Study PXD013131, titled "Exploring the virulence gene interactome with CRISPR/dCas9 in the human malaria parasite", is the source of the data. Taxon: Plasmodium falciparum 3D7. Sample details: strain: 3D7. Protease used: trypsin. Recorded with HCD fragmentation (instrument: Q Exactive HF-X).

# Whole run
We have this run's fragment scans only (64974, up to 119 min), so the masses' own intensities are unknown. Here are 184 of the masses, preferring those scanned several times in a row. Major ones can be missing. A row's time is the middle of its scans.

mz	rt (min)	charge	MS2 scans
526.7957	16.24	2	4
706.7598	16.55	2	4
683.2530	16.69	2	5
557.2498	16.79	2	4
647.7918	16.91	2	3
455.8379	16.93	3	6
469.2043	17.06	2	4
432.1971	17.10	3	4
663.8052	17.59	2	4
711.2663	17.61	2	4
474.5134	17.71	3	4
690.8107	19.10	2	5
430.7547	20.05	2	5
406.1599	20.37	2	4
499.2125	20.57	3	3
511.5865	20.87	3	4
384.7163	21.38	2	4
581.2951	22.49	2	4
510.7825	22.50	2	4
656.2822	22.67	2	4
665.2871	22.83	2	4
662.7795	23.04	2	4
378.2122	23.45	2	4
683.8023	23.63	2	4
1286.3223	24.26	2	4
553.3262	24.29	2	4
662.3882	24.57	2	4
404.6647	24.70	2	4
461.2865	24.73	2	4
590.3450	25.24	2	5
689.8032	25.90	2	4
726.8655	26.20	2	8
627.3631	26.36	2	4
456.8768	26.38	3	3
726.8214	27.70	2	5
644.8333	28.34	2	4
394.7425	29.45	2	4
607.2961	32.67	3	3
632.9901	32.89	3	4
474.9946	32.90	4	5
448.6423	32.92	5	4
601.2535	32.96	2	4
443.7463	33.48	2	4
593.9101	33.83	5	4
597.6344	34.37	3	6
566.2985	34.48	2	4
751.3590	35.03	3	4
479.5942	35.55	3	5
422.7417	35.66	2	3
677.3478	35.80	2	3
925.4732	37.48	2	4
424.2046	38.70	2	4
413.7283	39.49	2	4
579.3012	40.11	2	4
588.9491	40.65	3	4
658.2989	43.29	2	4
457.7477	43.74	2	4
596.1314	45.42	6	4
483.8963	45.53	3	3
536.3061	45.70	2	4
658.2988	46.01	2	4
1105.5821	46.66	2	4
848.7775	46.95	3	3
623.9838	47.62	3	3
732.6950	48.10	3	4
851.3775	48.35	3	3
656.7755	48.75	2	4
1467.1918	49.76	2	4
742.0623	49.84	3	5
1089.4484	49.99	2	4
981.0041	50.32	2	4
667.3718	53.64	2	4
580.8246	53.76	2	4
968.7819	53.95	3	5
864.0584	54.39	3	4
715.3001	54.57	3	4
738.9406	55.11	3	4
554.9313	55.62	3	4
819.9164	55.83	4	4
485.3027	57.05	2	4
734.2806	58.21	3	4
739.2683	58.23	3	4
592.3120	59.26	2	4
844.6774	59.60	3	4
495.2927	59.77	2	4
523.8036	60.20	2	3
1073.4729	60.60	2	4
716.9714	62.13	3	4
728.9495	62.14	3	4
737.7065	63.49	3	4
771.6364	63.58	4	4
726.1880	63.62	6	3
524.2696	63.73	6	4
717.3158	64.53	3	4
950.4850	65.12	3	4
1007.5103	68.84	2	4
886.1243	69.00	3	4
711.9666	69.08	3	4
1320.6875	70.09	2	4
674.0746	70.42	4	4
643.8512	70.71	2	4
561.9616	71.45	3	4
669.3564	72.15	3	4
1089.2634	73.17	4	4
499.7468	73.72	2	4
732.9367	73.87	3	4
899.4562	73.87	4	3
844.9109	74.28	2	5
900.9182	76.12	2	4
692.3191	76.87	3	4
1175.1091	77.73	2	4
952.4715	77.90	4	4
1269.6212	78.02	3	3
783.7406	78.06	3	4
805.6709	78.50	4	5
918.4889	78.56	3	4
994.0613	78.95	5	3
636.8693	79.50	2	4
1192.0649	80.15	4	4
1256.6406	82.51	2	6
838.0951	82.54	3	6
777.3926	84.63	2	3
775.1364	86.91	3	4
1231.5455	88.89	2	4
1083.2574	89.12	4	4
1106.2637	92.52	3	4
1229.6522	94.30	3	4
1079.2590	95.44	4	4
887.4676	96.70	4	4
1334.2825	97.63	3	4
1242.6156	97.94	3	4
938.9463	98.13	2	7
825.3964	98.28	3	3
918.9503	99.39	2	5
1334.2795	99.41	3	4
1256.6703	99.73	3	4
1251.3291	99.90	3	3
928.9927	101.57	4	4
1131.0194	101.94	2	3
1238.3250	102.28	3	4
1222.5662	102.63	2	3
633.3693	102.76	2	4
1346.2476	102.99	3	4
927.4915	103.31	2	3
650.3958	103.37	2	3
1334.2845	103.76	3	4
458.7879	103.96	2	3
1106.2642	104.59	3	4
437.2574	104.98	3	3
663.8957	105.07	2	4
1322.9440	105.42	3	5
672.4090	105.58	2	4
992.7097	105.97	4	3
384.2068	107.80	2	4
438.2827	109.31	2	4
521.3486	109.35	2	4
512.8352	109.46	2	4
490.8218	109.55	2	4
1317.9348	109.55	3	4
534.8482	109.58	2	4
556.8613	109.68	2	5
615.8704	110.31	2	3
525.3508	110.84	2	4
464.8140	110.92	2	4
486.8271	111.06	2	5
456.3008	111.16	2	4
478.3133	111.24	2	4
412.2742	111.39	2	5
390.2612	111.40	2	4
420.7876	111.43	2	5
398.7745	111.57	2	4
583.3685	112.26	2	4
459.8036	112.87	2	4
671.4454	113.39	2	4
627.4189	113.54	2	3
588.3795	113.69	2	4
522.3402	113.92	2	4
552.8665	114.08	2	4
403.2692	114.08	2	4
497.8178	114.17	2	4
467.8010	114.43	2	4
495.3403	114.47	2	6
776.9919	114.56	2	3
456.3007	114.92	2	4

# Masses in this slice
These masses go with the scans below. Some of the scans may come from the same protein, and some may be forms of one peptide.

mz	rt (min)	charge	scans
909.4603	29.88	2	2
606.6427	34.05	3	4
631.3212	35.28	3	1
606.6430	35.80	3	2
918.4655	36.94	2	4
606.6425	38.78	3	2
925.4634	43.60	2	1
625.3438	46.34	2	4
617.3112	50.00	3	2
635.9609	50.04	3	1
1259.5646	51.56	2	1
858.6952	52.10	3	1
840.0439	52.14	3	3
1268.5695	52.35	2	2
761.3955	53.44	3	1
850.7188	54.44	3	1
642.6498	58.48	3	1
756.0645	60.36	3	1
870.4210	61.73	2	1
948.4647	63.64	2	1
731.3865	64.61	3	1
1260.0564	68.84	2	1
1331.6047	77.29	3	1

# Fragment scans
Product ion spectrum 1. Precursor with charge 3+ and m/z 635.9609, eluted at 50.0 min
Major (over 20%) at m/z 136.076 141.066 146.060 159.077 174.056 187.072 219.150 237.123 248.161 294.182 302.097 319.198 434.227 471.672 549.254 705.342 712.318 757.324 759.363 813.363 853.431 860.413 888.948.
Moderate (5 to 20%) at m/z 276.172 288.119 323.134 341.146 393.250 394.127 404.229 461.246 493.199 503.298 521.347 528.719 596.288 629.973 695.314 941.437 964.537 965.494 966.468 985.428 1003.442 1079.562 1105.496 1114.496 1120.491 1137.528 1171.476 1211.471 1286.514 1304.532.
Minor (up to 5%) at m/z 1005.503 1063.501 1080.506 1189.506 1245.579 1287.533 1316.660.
Putative peptide: GETTTEAVDAATAEKVFK plus a calcium ion in place of two protons (+37.947 Da), site not determined [about even]
From: Immunoglobulin G-binding protein G (spg, P06654, Streptococcus sp.), a common contaminant, if the peptide is right
Ions assigned: y2+ (294.182), y3+ (393.250), y4+ (521.347), y14++ (759.363), y16++ (860.413), b2+ (187.072), b3+ (288.119), b15++ (757.324), y2-H2O+ (276.172), a2+ (159.077)

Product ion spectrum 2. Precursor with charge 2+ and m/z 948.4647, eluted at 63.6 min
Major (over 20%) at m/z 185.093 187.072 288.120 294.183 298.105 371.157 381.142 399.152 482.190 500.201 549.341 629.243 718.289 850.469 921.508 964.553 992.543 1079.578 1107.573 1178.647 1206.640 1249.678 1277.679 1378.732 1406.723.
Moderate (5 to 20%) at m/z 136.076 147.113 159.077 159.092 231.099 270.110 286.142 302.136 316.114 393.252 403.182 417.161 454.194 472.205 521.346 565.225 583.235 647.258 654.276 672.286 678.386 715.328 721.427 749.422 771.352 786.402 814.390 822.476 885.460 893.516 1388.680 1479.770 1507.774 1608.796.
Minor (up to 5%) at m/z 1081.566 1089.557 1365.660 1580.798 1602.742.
Putative peptide: GETTTEAVDAATAEK[+27.9949]VFK [highly likely]
From: Immunoglobulin G-binding protein G (spg, P06654, Streptococcus sp.), a common contaminant
Ions assigned: y1+ (147.113), y2+ (294.183), y3+ (393.252), y4+ (549.341), y5+ (678.386), y6+ (749.422), y7+ (850.469), y8+ (921.508), y9+ (992.543), y10+ (1107.573), y11+ (1206.640), y12+ (1277.679), y13+ (1406.723), y14+ (1507.774), b2+ (187.072), b3+ (288.120), b16+ (1602.742), y10-H2O+ (1089.557), b3-H2O+ (270.110), b4-H2O+ (371.157), b5-H2O+ (472.205), b7-H2O+ (672.286), b8-H2O+ (771.352), a2+ (159.077), int(ET) (231.099), int(EK[+27.9949]) (286.142), int(TEA) (302.136), int(TTEA) (403.182)

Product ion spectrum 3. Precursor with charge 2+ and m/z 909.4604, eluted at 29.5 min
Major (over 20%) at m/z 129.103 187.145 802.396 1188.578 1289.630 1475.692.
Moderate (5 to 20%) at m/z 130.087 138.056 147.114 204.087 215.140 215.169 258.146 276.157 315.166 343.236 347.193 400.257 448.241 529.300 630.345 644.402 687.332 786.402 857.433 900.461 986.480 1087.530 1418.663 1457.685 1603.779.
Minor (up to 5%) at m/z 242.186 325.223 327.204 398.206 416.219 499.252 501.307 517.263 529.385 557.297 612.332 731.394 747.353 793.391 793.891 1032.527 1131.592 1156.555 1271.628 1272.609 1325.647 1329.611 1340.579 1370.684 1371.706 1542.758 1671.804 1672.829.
Putative peptide: TLKGETTTEAVD[-18.0106]AATAEK [highly likely]
From: Immunoglobulin G-binding protein G (spg, P06654, Streptococcus sp.), a common contaminant
Ions assigned: y1+ (147.114), y2+ (276.157), y3+ (347.193), y4+ (448.241), y7+ (687.332), y8+ (786.402), y9+ (857.433), y10+ (986.480), y11+ (1087.530), y12+ (1188.578), y13+ (1289.630), y14+ (1418.663), y15+ (1475.692), y16+ (1603.779), y16++ (802.396), b2+ (215.140), b3+ (343.236), b4+ (400.257), b5+ (529.300), b6+ (630.345), b7+ (731.394), b10+ (1032.527), b11+ (1131.592), b14+ (1370.684), b16+ (1542.758), b17+ (1671.804), y1-H2O+ (129.103), y1-NH3+ (130.087), y2-H2O+ (258.146), y13-NH3+ (1272.609), y15-H2O+ (1457.685), y16-H2O++ (793.391), y16-NH3++ (793.891), b3-H2O+ (325.223), b6-H2O+ (612.332), b11-H2O++ (557.297), a2+ (187.145), a5+ (501.307), precursor-H2O++ (900.461), int(LK) (242.186), int(KGE) (315.166)

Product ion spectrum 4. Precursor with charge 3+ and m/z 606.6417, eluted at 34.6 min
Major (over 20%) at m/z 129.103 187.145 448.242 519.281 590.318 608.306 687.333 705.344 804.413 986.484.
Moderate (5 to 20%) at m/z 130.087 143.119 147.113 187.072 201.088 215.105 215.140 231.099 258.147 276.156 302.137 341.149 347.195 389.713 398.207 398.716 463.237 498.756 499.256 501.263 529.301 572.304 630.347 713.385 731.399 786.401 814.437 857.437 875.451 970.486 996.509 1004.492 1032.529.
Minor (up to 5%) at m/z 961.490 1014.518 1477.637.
Putative peptide: TLKGETTTEAVD[-18.0106]AATAEK [about even] / TLKGETTT[-18.0106]EAVDAATAEK [less likely] / TLKGETTTE[-18.0106]AVDAATAEK [less likely]
Positional isomers that this scan does not fully resolve.
From: Immunoglobulin G-binding protein G (spg, P06654, Streptococcus sp.), a common contaminant
Ions assigned for the leading candidate: y1+ (147.113), y2+ (276.156), y3+ (347.195), y4+ (448.242), y5+ (519.281), y6+ (590.318), y7+ (687.333), y8+ (786.401), y9+ (857.437), y10+ (986.484), b2+ (215.140), b5+ (529.301), b6+ (630.347), b7+ (731.399), b9+ (961.490), b10+ (1032.529), y1-H2O+ (129.103), y1-NH3+ (130.087), y2-H2O+ (258.147), y5-H2O+ (501.263), y6-H2O+ (572.304), b7-H2O+ (713.385), b8-H2O+ (814.437), b10-H2O+ (1014.518), a2+ (187.145), int(GE) (187.072), int(EA) (201.088), int(ET) (231.099), int(TEA) (302.137), int(D[-18.0106]AAT) (341.149)

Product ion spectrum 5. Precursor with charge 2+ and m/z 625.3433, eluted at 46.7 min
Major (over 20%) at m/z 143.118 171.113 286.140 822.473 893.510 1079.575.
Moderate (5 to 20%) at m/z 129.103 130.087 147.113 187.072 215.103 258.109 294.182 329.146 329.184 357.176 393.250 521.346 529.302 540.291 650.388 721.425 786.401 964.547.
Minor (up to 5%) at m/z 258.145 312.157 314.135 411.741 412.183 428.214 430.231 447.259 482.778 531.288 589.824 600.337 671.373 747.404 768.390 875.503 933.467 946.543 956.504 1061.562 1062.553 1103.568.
Against scan 2, this peptide measures about 646.24 Da lighter. Shared peaks include that scan's y1+, y2+ and y3+. Moved by the same mass: scan 2's b16+ to 956.504 (b10+ here).
Putative peptide: AVDAATAEKVFK [almost certain]
From: Immunoglobulin G-binding protein G (spg, P06654, Streptococcus sp.), a common contaminant
Ions assigned: y1+ (147.113), y2+ (294.182), y3+ (393.250), y4+ (521.346), y5+ (650.388), y6+ (721.425), y7+ (822.473), y7++ (411.741), y8+ (893.510), y8++ (447.259), y9+ (964.547), y9++ (482.778), y10+ (1079.575), y10++ (540.291), y11++ (589.824), b2+ (171.113), b3+ (286.140), b4+ (357.176), b5+ (428.214), b10+ (956.504), b11+ (1103.568), y1-H2O+ (129.103), y1-NH3+ (130.087), y8-H2O+ (875.503), y9-H2O+ (946.543), y10-H2O+ (1061.562), y10-NH3+ (1062.553), y10-H2O++ (531.288), a2+ (143.118), a3+ (258.145), a4+ (329.184), int(DA) (187.072), int(VD) (215.103), int(DAA) (258.109), int(TAEK) (430.231)

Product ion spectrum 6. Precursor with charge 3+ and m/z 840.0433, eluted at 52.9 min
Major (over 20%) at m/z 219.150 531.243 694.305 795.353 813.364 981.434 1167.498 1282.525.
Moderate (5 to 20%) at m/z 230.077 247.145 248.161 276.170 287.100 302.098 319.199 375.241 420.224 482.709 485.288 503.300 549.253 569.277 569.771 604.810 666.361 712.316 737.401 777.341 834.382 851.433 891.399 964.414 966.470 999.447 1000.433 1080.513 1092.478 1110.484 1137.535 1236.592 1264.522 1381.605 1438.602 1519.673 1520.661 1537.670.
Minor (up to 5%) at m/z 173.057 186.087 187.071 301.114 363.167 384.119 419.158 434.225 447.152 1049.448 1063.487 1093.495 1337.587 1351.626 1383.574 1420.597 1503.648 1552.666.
Putative peptide: no peptide assigned

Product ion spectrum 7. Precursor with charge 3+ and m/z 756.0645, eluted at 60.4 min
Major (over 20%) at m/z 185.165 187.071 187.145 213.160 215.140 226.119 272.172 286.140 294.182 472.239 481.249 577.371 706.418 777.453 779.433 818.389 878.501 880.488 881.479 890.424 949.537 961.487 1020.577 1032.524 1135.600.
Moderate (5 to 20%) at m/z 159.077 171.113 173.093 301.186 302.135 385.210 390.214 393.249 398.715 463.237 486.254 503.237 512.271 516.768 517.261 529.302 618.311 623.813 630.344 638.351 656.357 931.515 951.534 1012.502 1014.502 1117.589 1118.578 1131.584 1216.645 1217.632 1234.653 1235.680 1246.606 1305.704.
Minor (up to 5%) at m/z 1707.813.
Compared with scan 3, this peptide measures about 448.27 Da heavier. The peaks in common include scan 3's b2+, b5+, b6+, b10+ and b11+. Shifted by that mass: that scan's y7+ to 1135.600 (y10+ here), y8+ to 1234.653 (y11+ here), y9+ to 1305.704 (y12+ here).
Putative peptide: TLKGETTTEAVDAATAEK[+56.0262]VFK [highly likely]
From: Immunoglobulin G-binding protein G (spg, P06654, Streptococcus sp.), a common contaminant
Ions assigned: y2+ (294.182), y3+ (393.249), y4+ (577.371), y5+ (706.418), y6+ (777.453), y7+ (878.501), y8+ (949.537), y9+ (1020.577), y10+ (1135.600), y11+ (1234.653), y12+ (1305.704), b2+ (215.140), b5+ (529.302), b6+ (630.344), b9+ (961.487), b9++ (481.249), b10+ (1032.524), b10++ (516.768), b11+ (1131.584), b12+ (1246.606), b12++ (623.813), y8-H2O+ (931.515), y10-H2O+ (1117.589), y10-NH3+ (1118.578), y11-H2O+ (1216.645), y11-NH3+ (1217.632), b5-NH3+ (512.271), b9-H2O++ (472.239), b10-H2O+ (1014.502), a2+ (187.145), int(GE-CO) (159.077), int(AV) (171.113), int(AT) (173.093), int(GE) (187.071), int(AVD) (286.140), int(TEA) (302.135), int(AEK[+56.0262]) (385.210), int(TAEK[+56.0262]) (486.254)

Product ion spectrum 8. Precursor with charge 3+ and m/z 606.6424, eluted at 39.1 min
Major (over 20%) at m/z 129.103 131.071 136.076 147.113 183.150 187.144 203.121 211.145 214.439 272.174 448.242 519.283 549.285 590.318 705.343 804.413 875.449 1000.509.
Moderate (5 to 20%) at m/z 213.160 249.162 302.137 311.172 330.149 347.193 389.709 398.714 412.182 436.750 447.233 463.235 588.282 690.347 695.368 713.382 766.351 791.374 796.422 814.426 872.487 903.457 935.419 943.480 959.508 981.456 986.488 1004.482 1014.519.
Putative peptide: TLKGE[-18.0106]TTTEAVDAATAEK [less likely] / T[-18.0106]LKGETTTEAVDAATAEK [less likely] / TLKGETT[-18.0106]TEAVDAATAEK [less likely] / TLKGET[-18.0106]TTEAVDAATAEK [less likely]
Positional isomers that this scan does not fully resolve.
From: Immunoglobulin G-binding protein G (spg, P06654, Streptococcus sp.), a common contaminant
Ions assigned for the leading candidate: y1+ (147.113), y3+ (347.193), y4+ (448.242), y5+ (519.283), y6+ (590.318), y7+ (705.343), y8+ (804.413), y9+ (875.449), y10+ (1004.482), b7+ (713.382), b8+ (814.426), b9+ (943.480), b10+ (1014.519), y1-H2O+ (129.103), y10-H2O+ (986.488), b7-H2O+ (695.368), b8-H2O+ (796.422), b8-H2O++ (398.714), b9-H2O++ (463.235), a2+ (187.144), int(TEA) (302.137)

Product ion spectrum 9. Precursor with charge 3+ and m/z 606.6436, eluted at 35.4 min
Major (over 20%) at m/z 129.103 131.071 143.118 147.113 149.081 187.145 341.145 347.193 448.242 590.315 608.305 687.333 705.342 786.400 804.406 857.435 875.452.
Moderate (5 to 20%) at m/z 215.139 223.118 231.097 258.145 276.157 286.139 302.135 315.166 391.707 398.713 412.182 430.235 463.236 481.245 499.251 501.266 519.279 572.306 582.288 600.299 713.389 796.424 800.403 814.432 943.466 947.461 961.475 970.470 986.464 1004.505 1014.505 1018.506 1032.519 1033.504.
Putative peptide: TLKGETTTEAVD[-18.0106]AATAEK [about even] / TLKGE[-18.0106]TTTEAVDAATAEK [less likely] / TLKGET[-18.0106]TTEAVDAATAEK [less likely] / TLKGETT[-18.0106]TEAVDAATAEK [less likely]
Positional isomers that this scan does not fully resolve.
From: Immunoglobulin G-binding protein G (spg, P06654, Streptococcus sp.), a common contaminant, if the peptide is right
Ions assigned for the leading candidate: y1+ (147.113), y2+ (276.157), y3+ (347.193), y4+ (448.242), y5+ (519.279), y6+ (590.315), y7+ (687.333), y8+ (786.400), y9+ (857.435), b2+ (215.139), b9+ (961.475), b9++ (481.245), b10+ (1032.519), y1-H2O+ (129.103), y2-H2O+ (258.145), y4-H2O+ (430.235), y5-H2O+ (501.266), y6-H2O+ (572.306), b7-H2O+ (713.389), b8-H2O+ (814.432), b9-H2O+ (943.466), b10-H2O+ (1014.505), a2+ (187.145), int(ET) (231.097), int(TEA) (302.135), int(KGE) (315.166), int(D[-18.0106]AAT) (341.145)

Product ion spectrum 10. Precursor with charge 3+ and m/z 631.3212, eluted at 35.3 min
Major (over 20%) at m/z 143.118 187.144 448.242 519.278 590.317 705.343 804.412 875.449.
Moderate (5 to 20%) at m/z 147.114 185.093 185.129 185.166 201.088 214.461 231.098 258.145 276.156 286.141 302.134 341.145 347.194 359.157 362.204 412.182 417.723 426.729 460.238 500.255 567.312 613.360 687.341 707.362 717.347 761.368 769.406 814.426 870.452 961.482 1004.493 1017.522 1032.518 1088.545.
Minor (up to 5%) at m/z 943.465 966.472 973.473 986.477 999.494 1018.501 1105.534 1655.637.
Against scan 3, the neutral mass is about 74.04 Da heavier. Shared peaks include that scan's y1+, y2+, y3+ and y4+.
Putative peptide: TLK[+56.0262]GETTTEAVDAATAEK [highly likely]
From: Immunoglobulin G-binding protein G (spg, P06654, Streptococcus sp.), a common contaminant
Ions assigned: y1+ (147.114), y2+ (276.156), y3+ (347.194), y4+ (448.242), y5+ (519.278), y6+ (590.317), y7+ (705.343), y8+ (804.412), y9+ (875.449), y10+ (1004.493), y11+ (1105.534), b9+ (1017.522), b10+ (1088.545), b13++ (687.341), y2-H2O+ (258.145), y10-H2O+ (986.477), b5-H2O+ (567.312), b7-H2O+ (769.406), b8-H2O+ (870.452), b9-H2O+ (999.494), b9-H2O++ (500.255), a2+ (187.144), int(EA) (201.088), int(ET) (231.098), int(AVD) (286.141), int(TEA) (302.134), int(DAAT) (359.157)

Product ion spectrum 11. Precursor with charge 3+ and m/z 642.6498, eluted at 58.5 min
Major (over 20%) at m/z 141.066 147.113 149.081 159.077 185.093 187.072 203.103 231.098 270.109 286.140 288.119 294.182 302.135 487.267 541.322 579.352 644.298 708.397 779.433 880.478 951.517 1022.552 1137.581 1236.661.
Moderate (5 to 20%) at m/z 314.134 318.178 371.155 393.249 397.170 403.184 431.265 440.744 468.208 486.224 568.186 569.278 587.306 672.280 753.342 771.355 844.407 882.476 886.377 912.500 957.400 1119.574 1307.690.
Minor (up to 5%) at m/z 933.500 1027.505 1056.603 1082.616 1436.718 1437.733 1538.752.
Compared with scan 2, the neutral mass is about 30.01 Da heavier. Shared peaks include scan 2's b2+, b3+, y1+, y2+ and y3+. Moved by the same mass: that scan's y4+ to 579.352, y5+ to 708.397, y6+ to 779.433, y7+ to 880.478, y8+ to 951.517.
Putative peptide: GETTTEAVDAATAEK[+58.0055]VFK [more likely than not]
From: Immunoglobulin G-binding protein G (spg, P06654, Streptococcus sp.), a common contaminant, if the peptide is right
Ions assigned: y1+ (147.113), y2+ (294.182), y3+ (393.249), y4+ (579.352), y5+ (708.397), y6+ (779.433), y7+ (880.478), y7++ (440.744), y8+ (951.517), y9+ (1022.552), y10+ (1137.581), y11+ (1236.661), y12+ (1307.690), y13+ (1436.718), b2+ (187.072), b3+ (288.119), y8-H2O+ (933.500), y10-H2O+ (1119.574), b3-H2O+ (270.109), b4-H2O+ (371.155), b7-H2O+ (672.280), b8-H2O+ (771.355), b9-H2O+ (886.377), a2+ (159.077), int(TT-H2O) (185.093), int(TT) (203.103), int(ET) (231.098), int(AVD) (286.140), int(TEA) (302.135), int(TTEA) (403.184), y13+ M+1 (1437.733)

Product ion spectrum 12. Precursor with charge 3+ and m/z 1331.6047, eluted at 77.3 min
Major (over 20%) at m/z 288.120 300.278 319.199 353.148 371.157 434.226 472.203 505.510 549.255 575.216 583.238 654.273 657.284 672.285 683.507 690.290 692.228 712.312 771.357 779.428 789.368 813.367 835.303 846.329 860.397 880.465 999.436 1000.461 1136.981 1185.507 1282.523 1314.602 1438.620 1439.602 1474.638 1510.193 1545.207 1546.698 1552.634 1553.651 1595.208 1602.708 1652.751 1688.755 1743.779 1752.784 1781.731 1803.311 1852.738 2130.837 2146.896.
Putative peptide: GETTTEAVDAATAEKVFKQYANDNGVD[-18.0106]GEWTYDDATK [less likely]
From: Immunoglobulin G-binding protein G (spg, P06654, Streptococcus sp.), a common contaminant, if the peptide is right
Ions assigned: y3+ (319.199), y4+ (434.226), y5+ (549.255), y6+ (712.312), y7+ (813.367), y8+ (999.436), y10+ (1185.507), y11+ (1282.523), y13+ (1438.620), y14+ (1552.634), y16+ (1781.731), y17+ (1852.738), y28++ (1545.207), y29++ (1602.708), b3+ (288.120), b7+ (690.290), b8+ (789.368), y23-H2O++ (1314.602), y32-NH3++ (1743.779), b4-H2O+ (371.157), b5-H2O+ (472.203), b7-H2O+ (672.285), b8-H2O+ (771.357)

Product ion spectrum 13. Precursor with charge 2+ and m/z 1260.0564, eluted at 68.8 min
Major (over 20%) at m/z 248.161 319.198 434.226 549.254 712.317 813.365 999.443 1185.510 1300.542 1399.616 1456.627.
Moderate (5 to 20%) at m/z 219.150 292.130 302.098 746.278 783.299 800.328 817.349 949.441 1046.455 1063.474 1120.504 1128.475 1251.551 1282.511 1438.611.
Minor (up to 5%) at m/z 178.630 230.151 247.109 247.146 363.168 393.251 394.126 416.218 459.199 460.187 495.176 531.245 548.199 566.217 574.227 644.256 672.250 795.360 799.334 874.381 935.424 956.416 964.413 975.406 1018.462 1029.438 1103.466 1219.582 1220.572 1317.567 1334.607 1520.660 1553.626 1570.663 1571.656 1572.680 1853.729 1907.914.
Putative peptide: VFKQYAN[-17.0265]DNGVDGEWTYDDATK [about even] / VFKQ[-17.0265]YANDNGVDGEWTYDDATK [less likely]
Positional isomers that this scan does not fully resolve.
From: Immunoglobulin G-binding protein G (spg, P06654, Streptococcus sp.), a common contaminant, if the peptide is right
Ions assigned for the leading candidate: y2+ (248.161), y3+ (319.198), y4+ (434.226), y5+ (549.254), y6+ (712.317), y7+ (813.365), y8+ (999.443), y9+ (1128.475), y10+ (1185.510), y11+ (1300.542), y12+ (1399.616), y13+ (1456.627), y14+ (1570.663), y17+ (1853.729), b2+ (247.146), b8+ (949.441), b9+ (1063.474), b10+ (1120.504), b11+ (1219.582), b12+ (1334.607), b14+ (1520.660), y2-H2O+ (230.151), y4-H2O+ (416.218), y5-H2O+ (531.245), y7-H2O+ (795.360), y11-H2O+ (1282.511), y13-H2O+ (1438.611), y14-NH3+ (1553.626), b9-NH3+ (1046.455), b10-NH3+ (1103.466), b12-NH3+ (1317.567), a2+ (219.150), precursor-NH3++ (1251.551), int(QY) (292.130), int(DGE) (302.098), int(QYA) (363.168), int(YDD) (394.126), int(QYAN[-17.0265]) (460.187), int(TYDD) (495.176), y14+ M+1 (1571.656)

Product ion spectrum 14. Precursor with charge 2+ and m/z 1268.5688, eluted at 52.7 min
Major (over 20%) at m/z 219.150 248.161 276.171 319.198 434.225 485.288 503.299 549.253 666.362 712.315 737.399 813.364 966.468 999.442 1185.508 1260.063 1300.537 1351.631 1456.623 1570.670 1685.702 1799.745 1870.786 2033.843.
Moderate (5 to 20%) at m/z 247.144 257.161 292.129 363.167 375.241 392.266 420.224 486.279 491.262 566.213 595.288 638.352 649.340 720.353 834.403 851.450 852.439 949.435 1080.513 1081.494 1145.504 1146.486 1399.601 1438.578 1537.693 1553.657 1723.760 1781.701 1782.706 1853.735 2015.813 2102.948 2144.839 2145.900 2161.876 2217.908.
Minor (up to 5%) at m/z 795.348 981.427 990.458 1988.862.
Putative peptide: VFKQYANDNGVDGEWTYDDATK [almost certain]
From: Immunoglobulin G-binding protein G (spg, P06654, Streptococcus sp.), a common contaminant
Ions assigned: y2+ (248.161), y3+ (319.198), y4+ (434.225), y5+ (549.253), y6+ (712.315), y7+ (813.364), y8+ (999.442), y10+ (1185.508), y11+ (1300.537), y12+ (1399.601), y13+ (1456.623), y14+ (1570.670), y15+ (1685.702), y16+ (1799.745), y17+ (1870.786), y18+ (2033.843), y20++ (1145.504), b2+ (247.144), b3+ (375.241), b4+ (503.299), b5+ (666.362), b6+ (737.399), b7+ (851.450), b8+ (966.468), b9+ (1080.513), b12+ (1351.631), b14+ (1537.693), b15+ (1723.760), y7-H2O+ (795.348), y8-H2O+ (981.427), y16-NH3+ (1782.706), y17-NH3+ (1853.735), y18-H2O+ (2015.813), b4-H2O+ (485.288), b5-NH3+ (649.340), b8-NH3+ (949.435), a2+ (219.150), precursor-NH3++ (1260.063), int(KQ) (257.161), int(FK) (276.171), int(QY) (292.129), int(QYA) (363.167), int(KQY) (420.224), int(KQYA) (491.262)

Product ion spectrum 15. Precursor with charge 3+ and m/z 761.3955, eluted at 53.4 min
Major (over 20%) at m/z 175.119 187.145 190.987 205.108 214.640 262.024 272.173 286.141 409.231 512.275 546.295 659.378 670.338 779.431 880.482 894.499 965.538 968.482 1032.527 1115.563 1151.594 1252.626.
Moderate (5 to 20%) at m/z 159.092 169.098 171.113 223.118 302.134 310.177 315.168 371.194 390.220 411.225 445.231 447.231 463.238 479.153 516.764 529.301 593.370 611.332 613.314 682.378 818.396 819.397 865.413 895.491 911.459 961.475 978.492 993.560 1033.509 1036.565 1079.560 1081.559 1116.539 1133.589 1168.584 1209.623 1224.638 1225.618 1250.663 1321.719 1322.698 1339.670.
Putative peptide: TLKGETTTEAVDAATAEK[+72.0211]VFK [less likely] / TLKGETTTEAVDAATAEKVFK[+72.0211] [less likely]
Positional isomers that this scan does not fully resolve.
From: Immunoglobulin G-binding protein G (spg, P06654, Streptococcus sp.), a common contaminant, if the peptide is right
Ions assigned for the leading candidate: y4+ (593.370), y7+ (894.499), y8+ (965.538), y9+ (1036.565), y10+ (1151.594), y11+ (1250.663), y12+ (1321.719), b5+ (529.301), b9+ (961.475), b10+ (1032.527), b10++ (516.764), y10-H2O+ (1133.589), y15-NH3++ (818.396), b5-NH3+ (512.275), b6-NH3+ (613.314), a2+ (187.145), int(AVD) (286.141), int(TEA) (302.134), int(KGE) (315.168)

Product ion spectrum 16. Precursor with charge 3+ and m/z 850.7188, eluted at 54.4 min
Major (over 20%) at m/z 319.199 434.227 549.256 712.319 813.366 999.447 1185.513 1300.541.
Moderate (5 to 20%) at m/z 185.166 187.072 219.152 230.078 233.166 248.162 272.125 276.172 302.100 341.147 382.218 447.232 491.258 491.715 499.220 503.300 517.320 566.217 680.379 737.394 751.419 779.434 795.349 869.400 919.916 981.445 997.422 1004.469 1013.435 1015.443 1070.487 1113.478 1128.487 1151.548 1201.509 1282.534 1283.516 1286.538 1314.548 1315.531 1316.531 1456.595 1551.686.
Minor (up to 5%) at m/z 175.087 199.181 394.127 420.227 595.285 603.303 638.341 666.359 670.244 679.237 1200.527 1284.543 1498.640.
Against scan 14, the neutral mass is about 14.01 Da heavier. The peaks in common include that scan's y3+, y4+, y5+, y6+, y7+, y8+, y10+ and y11+. Shifted by that mass: scan 14's b4+ to 517.320, b5+ to 680.379, b6+ to 751.419.
Putative peptide: VFK[+14.0157]QYANDNGVDGEWTYDDATK [more likely than not] / VFKQYAND[+14.0157]NGVDGEWTYDDATK [less likely]
Positional isomers that this scan does not fully resolve.
From: Immunoglobulin G-binding protein G (spg, P06654, Streptococcus sp.), a common contaminant, if the peptide is right
Ions assigned for the leading candidate: y2+ (248.162), y3+ (319.199), y4+ (434.227), y5+ (549.256), y6+ (712.319), y7+ (813.366), y8+ (999.447), y9+ (1128.487), y10+ (1185.513), y11+ (1300.541), b4+ (517.320), b5+ (680.379), b6+ (751.419), b10+ (1151.548), b15++ (869.400), b16++ (919.916), y7-H2O+ (795.349), y8-H2O+ (981.445), y8-NH3++ (491.715), y11-H2O+ (1282.534), y11-NH3+ (1283.516), a2+ (219.152), int(GE) (187.072), int(ND) (230.078), int(GVD) (272.125), int(DGE) (302.100), int(YDD) (394.127)

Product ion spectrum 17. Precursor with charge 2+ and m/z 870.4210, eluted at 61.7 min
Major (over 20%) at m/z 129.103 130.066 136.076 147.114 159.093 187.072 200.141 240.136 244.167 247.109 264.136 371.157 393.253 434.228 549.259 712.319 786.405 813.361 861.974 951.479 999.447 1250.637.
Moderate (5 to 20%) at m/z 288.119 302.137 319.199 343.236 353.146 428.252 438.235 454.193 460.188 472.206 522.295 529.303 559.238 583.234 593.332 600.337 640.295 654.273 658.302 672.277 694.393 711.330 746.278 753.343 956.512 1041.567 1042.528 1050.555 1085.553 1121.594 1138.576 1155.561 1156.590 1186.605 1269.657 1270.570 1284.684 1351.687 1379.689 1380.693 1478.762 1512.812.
Against scan 2, this peptide measures about 156.09 Da lighter. Shared peaks include scan 2's b2+ and b3+. Moved by the same mass: that scan's y4+ to 393.253 (y3+ here), y5+ to 522.295 (y4+ here), y6+ to 593.332 (y5+ here), y7+ to 694.393 (y6+ here), y10+ to 951.479 (y9+ here).
Putative peptide: GETTTEAVDAATAEKVF [almost certain]
From: Immunoglobulin G-binding protein G (spg, P06654, Streptococcus sp.), a common contaminant
Ions assigned: y3+ (393.253), y4+ (522.295), y5+ (593.332), y6+ (694.393), y9+ (951.479), y10+ (1050.555), y11+ (1121.594), y12+ (1250.637), y13+ (1351.687), b2+ (187.072), b3+ (288.119), b4-H2O+ (371.157), b5-H2O+ (472.206), b7-H2O+ (672.277)

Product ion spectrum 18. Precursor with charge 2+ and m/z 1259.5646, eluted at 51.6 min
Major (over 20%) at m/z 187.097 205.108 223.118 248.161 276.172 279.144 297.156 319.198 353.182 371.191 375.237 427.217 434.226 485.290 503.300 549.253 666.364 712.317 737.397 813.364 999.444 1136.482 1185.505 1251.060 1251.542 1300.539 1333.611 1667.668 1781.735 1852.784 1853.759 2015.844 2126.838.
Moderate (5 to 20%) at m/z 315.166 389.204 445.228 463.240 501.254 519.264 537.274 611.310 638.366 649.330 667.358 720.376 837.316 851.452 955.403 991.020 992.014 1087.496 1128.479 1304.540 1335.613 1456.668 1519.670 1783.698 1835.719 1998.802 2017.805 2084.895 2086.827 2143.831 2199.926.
Relative to scan 14, the neutral mass is about 18.01 Da lighter. The peaks in common include scan 14's y3+, y4+, y5+, y6+, y7+, y8+, y10+ and y11+. Shifted by that mass: scan 14's b12+ to 1333.611, b14+ to 1519.670, y15+ to 1667.668, y16+ to 1781.735, y17+ to 1852.784.
Putative peptide: VFKQYAND[-18.0106]NGVDGEWTYDDATK [more likely than not]
From: Immunoglobulin G-binding protein G (spg, P06654, Streptococcus sp.), a common contaminant, if the peptide is right
Ions assigned: y2+ (248.161), y3+ (319.198), y4+ (434.226), y5+ (549.253), y6+ (712.317), y7+ (813.364), y8+ (999.444), y9+ (1128.479), y10+ (1185.505), y11+ (1300.539), y15+ (1667.668), y16+ (1781.735), y17+ (1852.784), y18+ (2015.844), y20++ (1136.482), b3+ (375.237), b4+ (503.300), b5+ (666.364), b6+ (737.397), b7+ (851.452), b12+ (1333.611), b14+ (1519.670), b18+ (2084.895), b19+ (2199.926), y17-NH3+ (1835.719), y18-NH3+ (1998.802), y19-NH3+ (2126.838), b4-H2O+ (485.290), b5-NH3+ (649.330), b6-NH3+ (720.376), a5+ (638.366), precursor-NH3++ (1251.060), int(FK) (276.172)

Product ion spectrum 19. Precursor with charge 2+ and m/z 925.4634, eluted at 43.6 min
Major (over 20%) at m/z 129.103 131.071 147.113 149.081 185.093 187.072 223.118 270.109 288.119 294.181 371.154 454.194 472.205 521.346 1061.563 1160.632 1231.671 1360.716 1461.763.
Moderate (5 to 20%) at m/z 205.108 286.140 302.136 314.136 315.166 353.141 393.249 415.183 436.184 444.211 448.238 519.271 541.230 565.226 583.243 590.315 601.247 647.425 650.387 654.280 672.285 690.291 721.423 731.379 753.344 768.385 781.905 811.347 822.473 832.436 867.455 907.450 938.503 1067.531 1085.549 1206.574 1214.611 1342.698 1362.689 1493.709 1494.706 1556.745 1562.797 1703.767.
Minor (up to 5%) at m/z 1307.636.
Relative to scan 2, the neutral mass is about 46.00 Da lighter. The peaks in common include scan 2's b2+, b3+, y1+, y2+ and y3+. Moved by the same mass: scan 2's b16+ to 1556.745, y10+ to 1061.563, y11+ to 1160.632, y12+ to 1231.671, y13+ to 1360.716.
Putative peptide: GETTTEAVD[-18.0106]AATAEKVFK [highly likely]
From: Immunoglobulin G-binding protein G (spg, P06654, Streptococcus sp.), a common contaminant
Ions assigned: y1+ (147.113), y2+ (294.181), y3+ (393.249), y4+ (521.346), y5+ (650.387), y6+ (721.423), y7+ (822.473), y10+ (1061.563), y11+ (1160.632), y12+ (1231.671), y13+ (1360.716), y14+ (1461.763), y14++ (731.379), y15+ (1562.797), y15++ (781.905), y16++ (832.436), b2+ (187.072), b3+ (288.119), b7+ (690.291), b16+ (1556.745), y1-H2O+ (129.103), y13-H2O+ (1342.698), b3-H2O+ (270.109), b4-H2O+ (371.154), b5-H2O+ (472.205), b6-H2O+ (601.247), b7-H2O+ (672.285), int(TEA) (302.136), int(AATA) (315.166)

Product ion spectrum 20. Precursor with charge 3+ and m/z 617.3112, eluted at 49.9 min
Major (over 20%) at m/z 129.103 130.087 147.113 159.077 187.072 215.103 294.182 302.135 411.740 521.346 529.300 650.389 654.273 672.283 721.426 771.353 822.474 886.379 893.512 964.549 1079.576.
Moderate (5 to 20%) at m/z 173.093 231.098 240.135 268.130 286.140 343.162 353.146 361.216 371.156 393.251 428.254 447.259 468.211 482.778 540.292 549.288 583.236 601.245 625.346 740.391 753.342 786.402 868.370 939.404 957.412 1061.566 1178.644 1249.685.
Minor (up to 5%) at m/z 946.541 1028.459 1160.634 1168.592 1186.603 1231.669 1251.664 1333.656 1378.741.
Putative peptide: GET[-18.0106]TTEAVDAATAEKVFK [about even] / GETT[-18.0106]TEAVDAATAEKVFK [about even]
Positional isomers that this scan does not fully resolve.
From: Immunoglobulin G-binding protein G (spg, P06654, Streptococcus sp.), a common contaminant
Ions assigned for the leading candidate: y1+ (147.113), y2+ (294.182), y3+ (393.251), y4+ (521.346), y5+ (650.389), y6+ (721.426), y6++ (361.216), y7+ (822.474), y7++ (411.740), y8+ (893.512), y8++ (447.259), y9+ (964.549), y9++ (482.778), y10+ (1079.576), y10++ (540.292), y11+ (1178.644), y12+ (1249.685), y12++ (625.346), y14++ (740.391), b2+ (187.072), b4+ (371.156), b6+ (601.245), b7+ (672.283), b8+ (771.353), b9+ (886.379), b10+ (957.412), b11+ (1028.459), y1-H2O+ (129.103), y1-NH3+ (130.087), y9-H2O+ (946.541), y10-H2O+ (1061.566), y11-H2O+ (1160.634), y12-H2O+ (1231.669), b4-H2O+ (353.146), b6-H2O+ (583.236), b7-H2O+ (654.273), b8-H2O+ (753.342), b9-H2O+ (868.370), b10-H2O+ (939.404), a2+ (159.077), a4+ (343.162), int(AT) (173.093), int(VD) (215.103), int(TE) (231.098), int(T[-18.0106]TT-H2O) (268.130), int(T[-18.0106]TT) (286.140), int(TEA) (302.135), int(AEKV) (428.254)

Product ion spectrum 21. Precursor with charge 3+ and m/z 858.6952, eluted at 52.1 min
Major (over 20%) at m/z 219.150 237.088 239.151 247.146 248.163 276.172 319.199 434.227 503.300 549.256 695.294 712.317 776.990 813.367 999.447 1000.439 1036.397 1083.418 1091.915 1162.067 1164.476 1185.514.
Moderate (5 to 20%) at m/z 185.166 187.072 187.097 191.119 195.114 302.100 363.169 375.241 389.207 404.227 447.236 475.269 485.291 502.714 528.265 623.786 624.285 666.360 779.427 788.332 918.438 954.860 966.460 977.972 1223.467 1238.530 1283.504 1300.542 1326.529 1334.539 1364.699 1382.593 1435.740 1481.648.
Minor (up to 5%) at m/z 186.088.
Relative to scan 14, the neutral mass is about 37.94 Da heavier. Recurring here: scan 14's y3+, y4+, y5+, y6+, y7+, y8+, y10+ and y11+. Shifted by that mass, divided by the ion's charge: that scan's y20++ to 1164.476.
Putative peptide: VFKQYANDNGVDGEWTYDDATK + a calcium ion in place of two protons (+37.947 Da) (site open) [highly likely]
From: Immunoglobulin G-binding protein G (spg, P06654, Streptococcus sp.), a common contaminant
Ions assigned: y2+ (248.163), y3+ (319.199), y4+ (434.227), y5+ (549.256), y6+ (712.317), y7+ (813.367), y8+ (999.447), y10+ (1185.514), y11+ (1300.542), y17++ (954.860), y18++ (1036.397), y20++ (1164.476), b2+ (247.146), b3+ (375.241), b4+ (503.300), b5+ (666.360), b8++ (502.714), b12++ (695.294), b14++ (788.332), y11-NH3+ (1283.504), y12-NH3+ (1382.593), y19-NH3++ (1091.915), b4-H2O+ (485.291), a2+ (219.150), int(AN) (186.088), int(GE) (187.072), int(FK) (276.172), int(DGE) (302.100), int(QYA) (363.169)

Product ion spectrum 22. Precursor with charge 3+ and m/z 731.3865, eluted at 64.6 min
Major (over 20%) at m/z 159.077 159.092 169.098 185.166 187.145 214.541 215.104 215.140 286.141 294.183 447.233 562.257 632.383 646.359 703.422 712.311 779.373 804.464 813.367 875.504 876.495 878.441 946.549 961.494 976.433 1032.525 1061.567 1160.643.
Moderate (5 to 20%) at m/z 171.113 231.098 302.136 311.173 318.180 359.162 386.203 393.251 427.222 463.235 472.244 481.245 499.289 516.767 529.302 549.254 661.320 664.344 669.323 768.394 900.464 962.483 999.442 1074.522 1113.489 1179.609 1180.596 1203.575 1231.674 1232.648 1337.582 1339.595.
Relative to scan 19, the neutral mass is about 342.23 Da heavier. Recurring here: that scan's y2+, y3+, y10+, y11+ and y12+. Moved by the same mass: that scan's b2+ to 529.302 (b5+ here), b7+ to 1032.525 (b10+ here).
Putative peptide: TLKGETTTEAVDAATAE[-18.0106]KVFK [more likely than not]
From: Immunoglobulin G-binding protein G (spg, P06654, Streptococcus sp.), a common contaminant, if the peptide is right
Ions assigned: y2+ (294.183), y3+ (393.251), y5+ (632.383), y6+ (703.422), y7+ (804.464), y8+ (875.504), y9+ (946.549), y10+ (1061.567), y11+ (1160.643), y12+ (1231.674), b2+ (215.140), b5+ (529.302), b9+ (961.494), b9++ (481.245), b10+ (1032.525), b10++ (516.767), b18++ (900.464), b9-H2O++ (472.244), a2+ (187.145), int(AV) (171.113), int(VD) (215.104), int(ET) (231.098), int(AVD) (286.141), int(TEA) (302.136), int(AE[-18.0106]K) (311.173)

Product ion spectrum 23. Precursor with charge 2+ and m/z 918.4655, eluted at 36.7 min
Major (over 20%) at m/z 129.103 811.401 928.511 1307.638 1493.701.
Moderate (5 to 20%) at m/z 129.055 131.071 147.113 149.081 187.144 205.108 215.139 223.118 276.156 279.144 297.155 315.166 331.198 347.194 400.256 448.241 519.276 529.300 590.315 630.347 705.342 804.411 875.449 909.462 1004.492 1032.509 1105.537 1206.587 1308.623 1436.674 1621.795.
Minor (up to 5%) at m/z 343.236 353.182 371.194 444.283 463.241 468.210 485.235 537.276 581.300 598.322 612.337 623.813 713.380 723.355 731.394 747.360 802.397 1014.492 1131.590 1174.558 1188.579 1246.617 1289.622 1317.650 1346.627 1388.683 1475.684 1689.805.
Compared with scan 3, this peptide measures about 18.01 Da heavier. Recurring here: scan 3's b5+, b6+, b7+, b11+, y1+, y2+, y3+ and y4+. Shifted by that mass: scan 3's b14+ to 1388.683, y7+ to 705.342, y8+ to 804.411, y9+ to 875.449, y10+ to 1004.492.
Putative peptide: TLKGETTTEAVDAATAEK [almost certain]
From: Immunoglobulin G-binding protein G (spg, P06654, Streptococcus sp.), a common contaminant
Ions assigned: y1+ (147.113), y2+ (276.156), y3+ (347.194), y4+ (448.241), y5+ (519.276), y6+ (590.315), y7+ (705.342), y8+ (804.411), y9+ (875.449), y10+ (1004.492), y11+ (1105.537), y12+ (1206.587), y13+ (1307.638), y14+ (1436.674), y15+ (1493.701), y15++ (747.360), y16+ (1621.795), y16++ (811.401), b2+ (215.139), b3+ (343.236), b4+ (400.256), b5+ (529.300), b6+ (630.347), b7+ (731.394), b11+ (1131.590), b12+ (1246.617), b12++ (623.813), b13+ (1317.650), b14+ (1388.683), y1-H2O+ (129.103), y12-H2O+ (1188.579), y13-H2O+ (1289.622), y15-H2O+ (1475.684), y16-H2O++ (802.397), b6-H2O+ (612.337), b7-H2O+ (713.380), a2+ (187.144), precursor-H2O++ (909.462), int(KGE-H2O) (297.155), int(KGE) (315.166)

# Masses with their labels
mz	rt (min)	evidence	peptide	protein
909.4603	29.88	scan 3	TLKGETTTEAVD[-18.0106]AATAEK	spg of Streptococcus sp., a contaminant
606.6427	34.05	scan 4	TLKGETTTEAVD[-18.0106]AATAEK (site uncertain)	spg of Streptococcus sp., a contaminant
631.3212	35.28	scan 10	TLK[+56.0262]GETTTEAVDAATAEK	spg of Streptococcus sp., a contaminant
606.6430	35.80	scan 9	TLKGETTTEAVD[-18.0106]AATAEK (only a guess)	spg of Streptococcus sp., a contaminant, if the peptide is right
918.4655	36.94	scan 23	TLKGETTTEAVDAATAEK	spg of Streptococcus sp., a contaminant
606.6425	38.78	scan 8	TLKGE[-18.0106]TTTEAVDAATAEK (site uncertain)	spg of Streptococcus sp., a contaminant
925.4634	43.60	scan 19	GETTTEAVD[-18.0106]AATAEKVFK	spg of Streptococcus sp., a contaminant
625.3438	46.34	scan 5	AVDAATAEKVFK	spg of Streptococcus sp., a contaminant
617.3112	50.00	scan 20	GET[-18.0106]TTEAVDAATAEKVFK (site uncertain)	spg of Streptococcus sp., a contaminant
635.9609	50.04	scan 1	GETTTEAVDAATAEKVFK plus a calcium ion in place of two protons (+37.947 Da), site not determined (only a guess)	spg of Streptococcus sp., a contaminant, if the peptide is right
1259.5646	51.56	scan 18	VFKQYAND[-18.0106]NGVDGEWTYDDATK (uncertain)	spg of Streptococcus sp., a contaminant, if the peptide is right
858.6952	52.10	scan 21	VFKQYANDNGVDGEWTYDDATK with a calcium ion in place of two protons (+37.947 Da); the site is not settled	spg of Streptococcus sp., a contaminant
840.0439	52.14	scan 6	no label	-
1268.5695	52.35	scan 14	VFKQYANDNGVDGEWTYDDATK	spg of Streptococcus sp., a contaminant
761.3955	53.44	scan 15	TLKGETTTEAVDAATAEK[+72.0211]VFK (only a guess)	spg of Streptococcus sp., a contaminant, if the peptide is right
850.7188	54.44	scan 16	VFK[+14.0157]QYANDNGVDGEWTYDDATK (uncertain)	spg of Streptococcus sp., a contaminant, if the peptide is right
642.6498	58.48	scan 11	GETTTEAVDAATAEK[+58.0055]VFK (uncertain)	spg of Streptococcus sp., a contaminant, if the peptide is right
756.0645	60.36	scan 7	TLKGETTTEAVDAATAEK[+56.0262]VFK	spg of Streptococcus sp., a contaminant
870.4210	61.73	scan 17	GETTTEAVDAATAEKVF	spg of Streptococcus sp., a contaminant
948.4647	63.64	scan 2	GETTTEAVDAATAEK[+27.9949]VFK	spg of Streptococcus sp., a contaminant
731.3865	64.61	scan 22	TLKGETTTEAVDAATAE[-18.0106]KVFK (uncertain)	spg of Streptococcus sp., a contaminant, if the peptide is right
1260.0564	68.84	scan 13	VFKQYAN[-17.0265]DNGVDGEWTYDDATK (only a guess)	spg of Streptococcus sp., a contaminant, if the peptide is right
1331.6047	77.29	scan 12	GETTTEAVDAATAEKVFKQYANDNGVD[-18.0106]GEWTYDDATK (only a guess)	spg of Streptococcus sp., a contaminant, if the peptide is right

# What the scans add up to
- Scans 2, 3, 4, 5, 7, 8, 10, 14, 17, 19, 20, 21 and 23: 6 peptides of Immunoglobulin G-binding protein G (spg, P06654, Streptococcus sp.), a common contaminant. These scans cover residues 237-276 of its 448 residues. Scans 1, 9, 11, 12, 13, 15, 16, 18 and 22 may belong here too.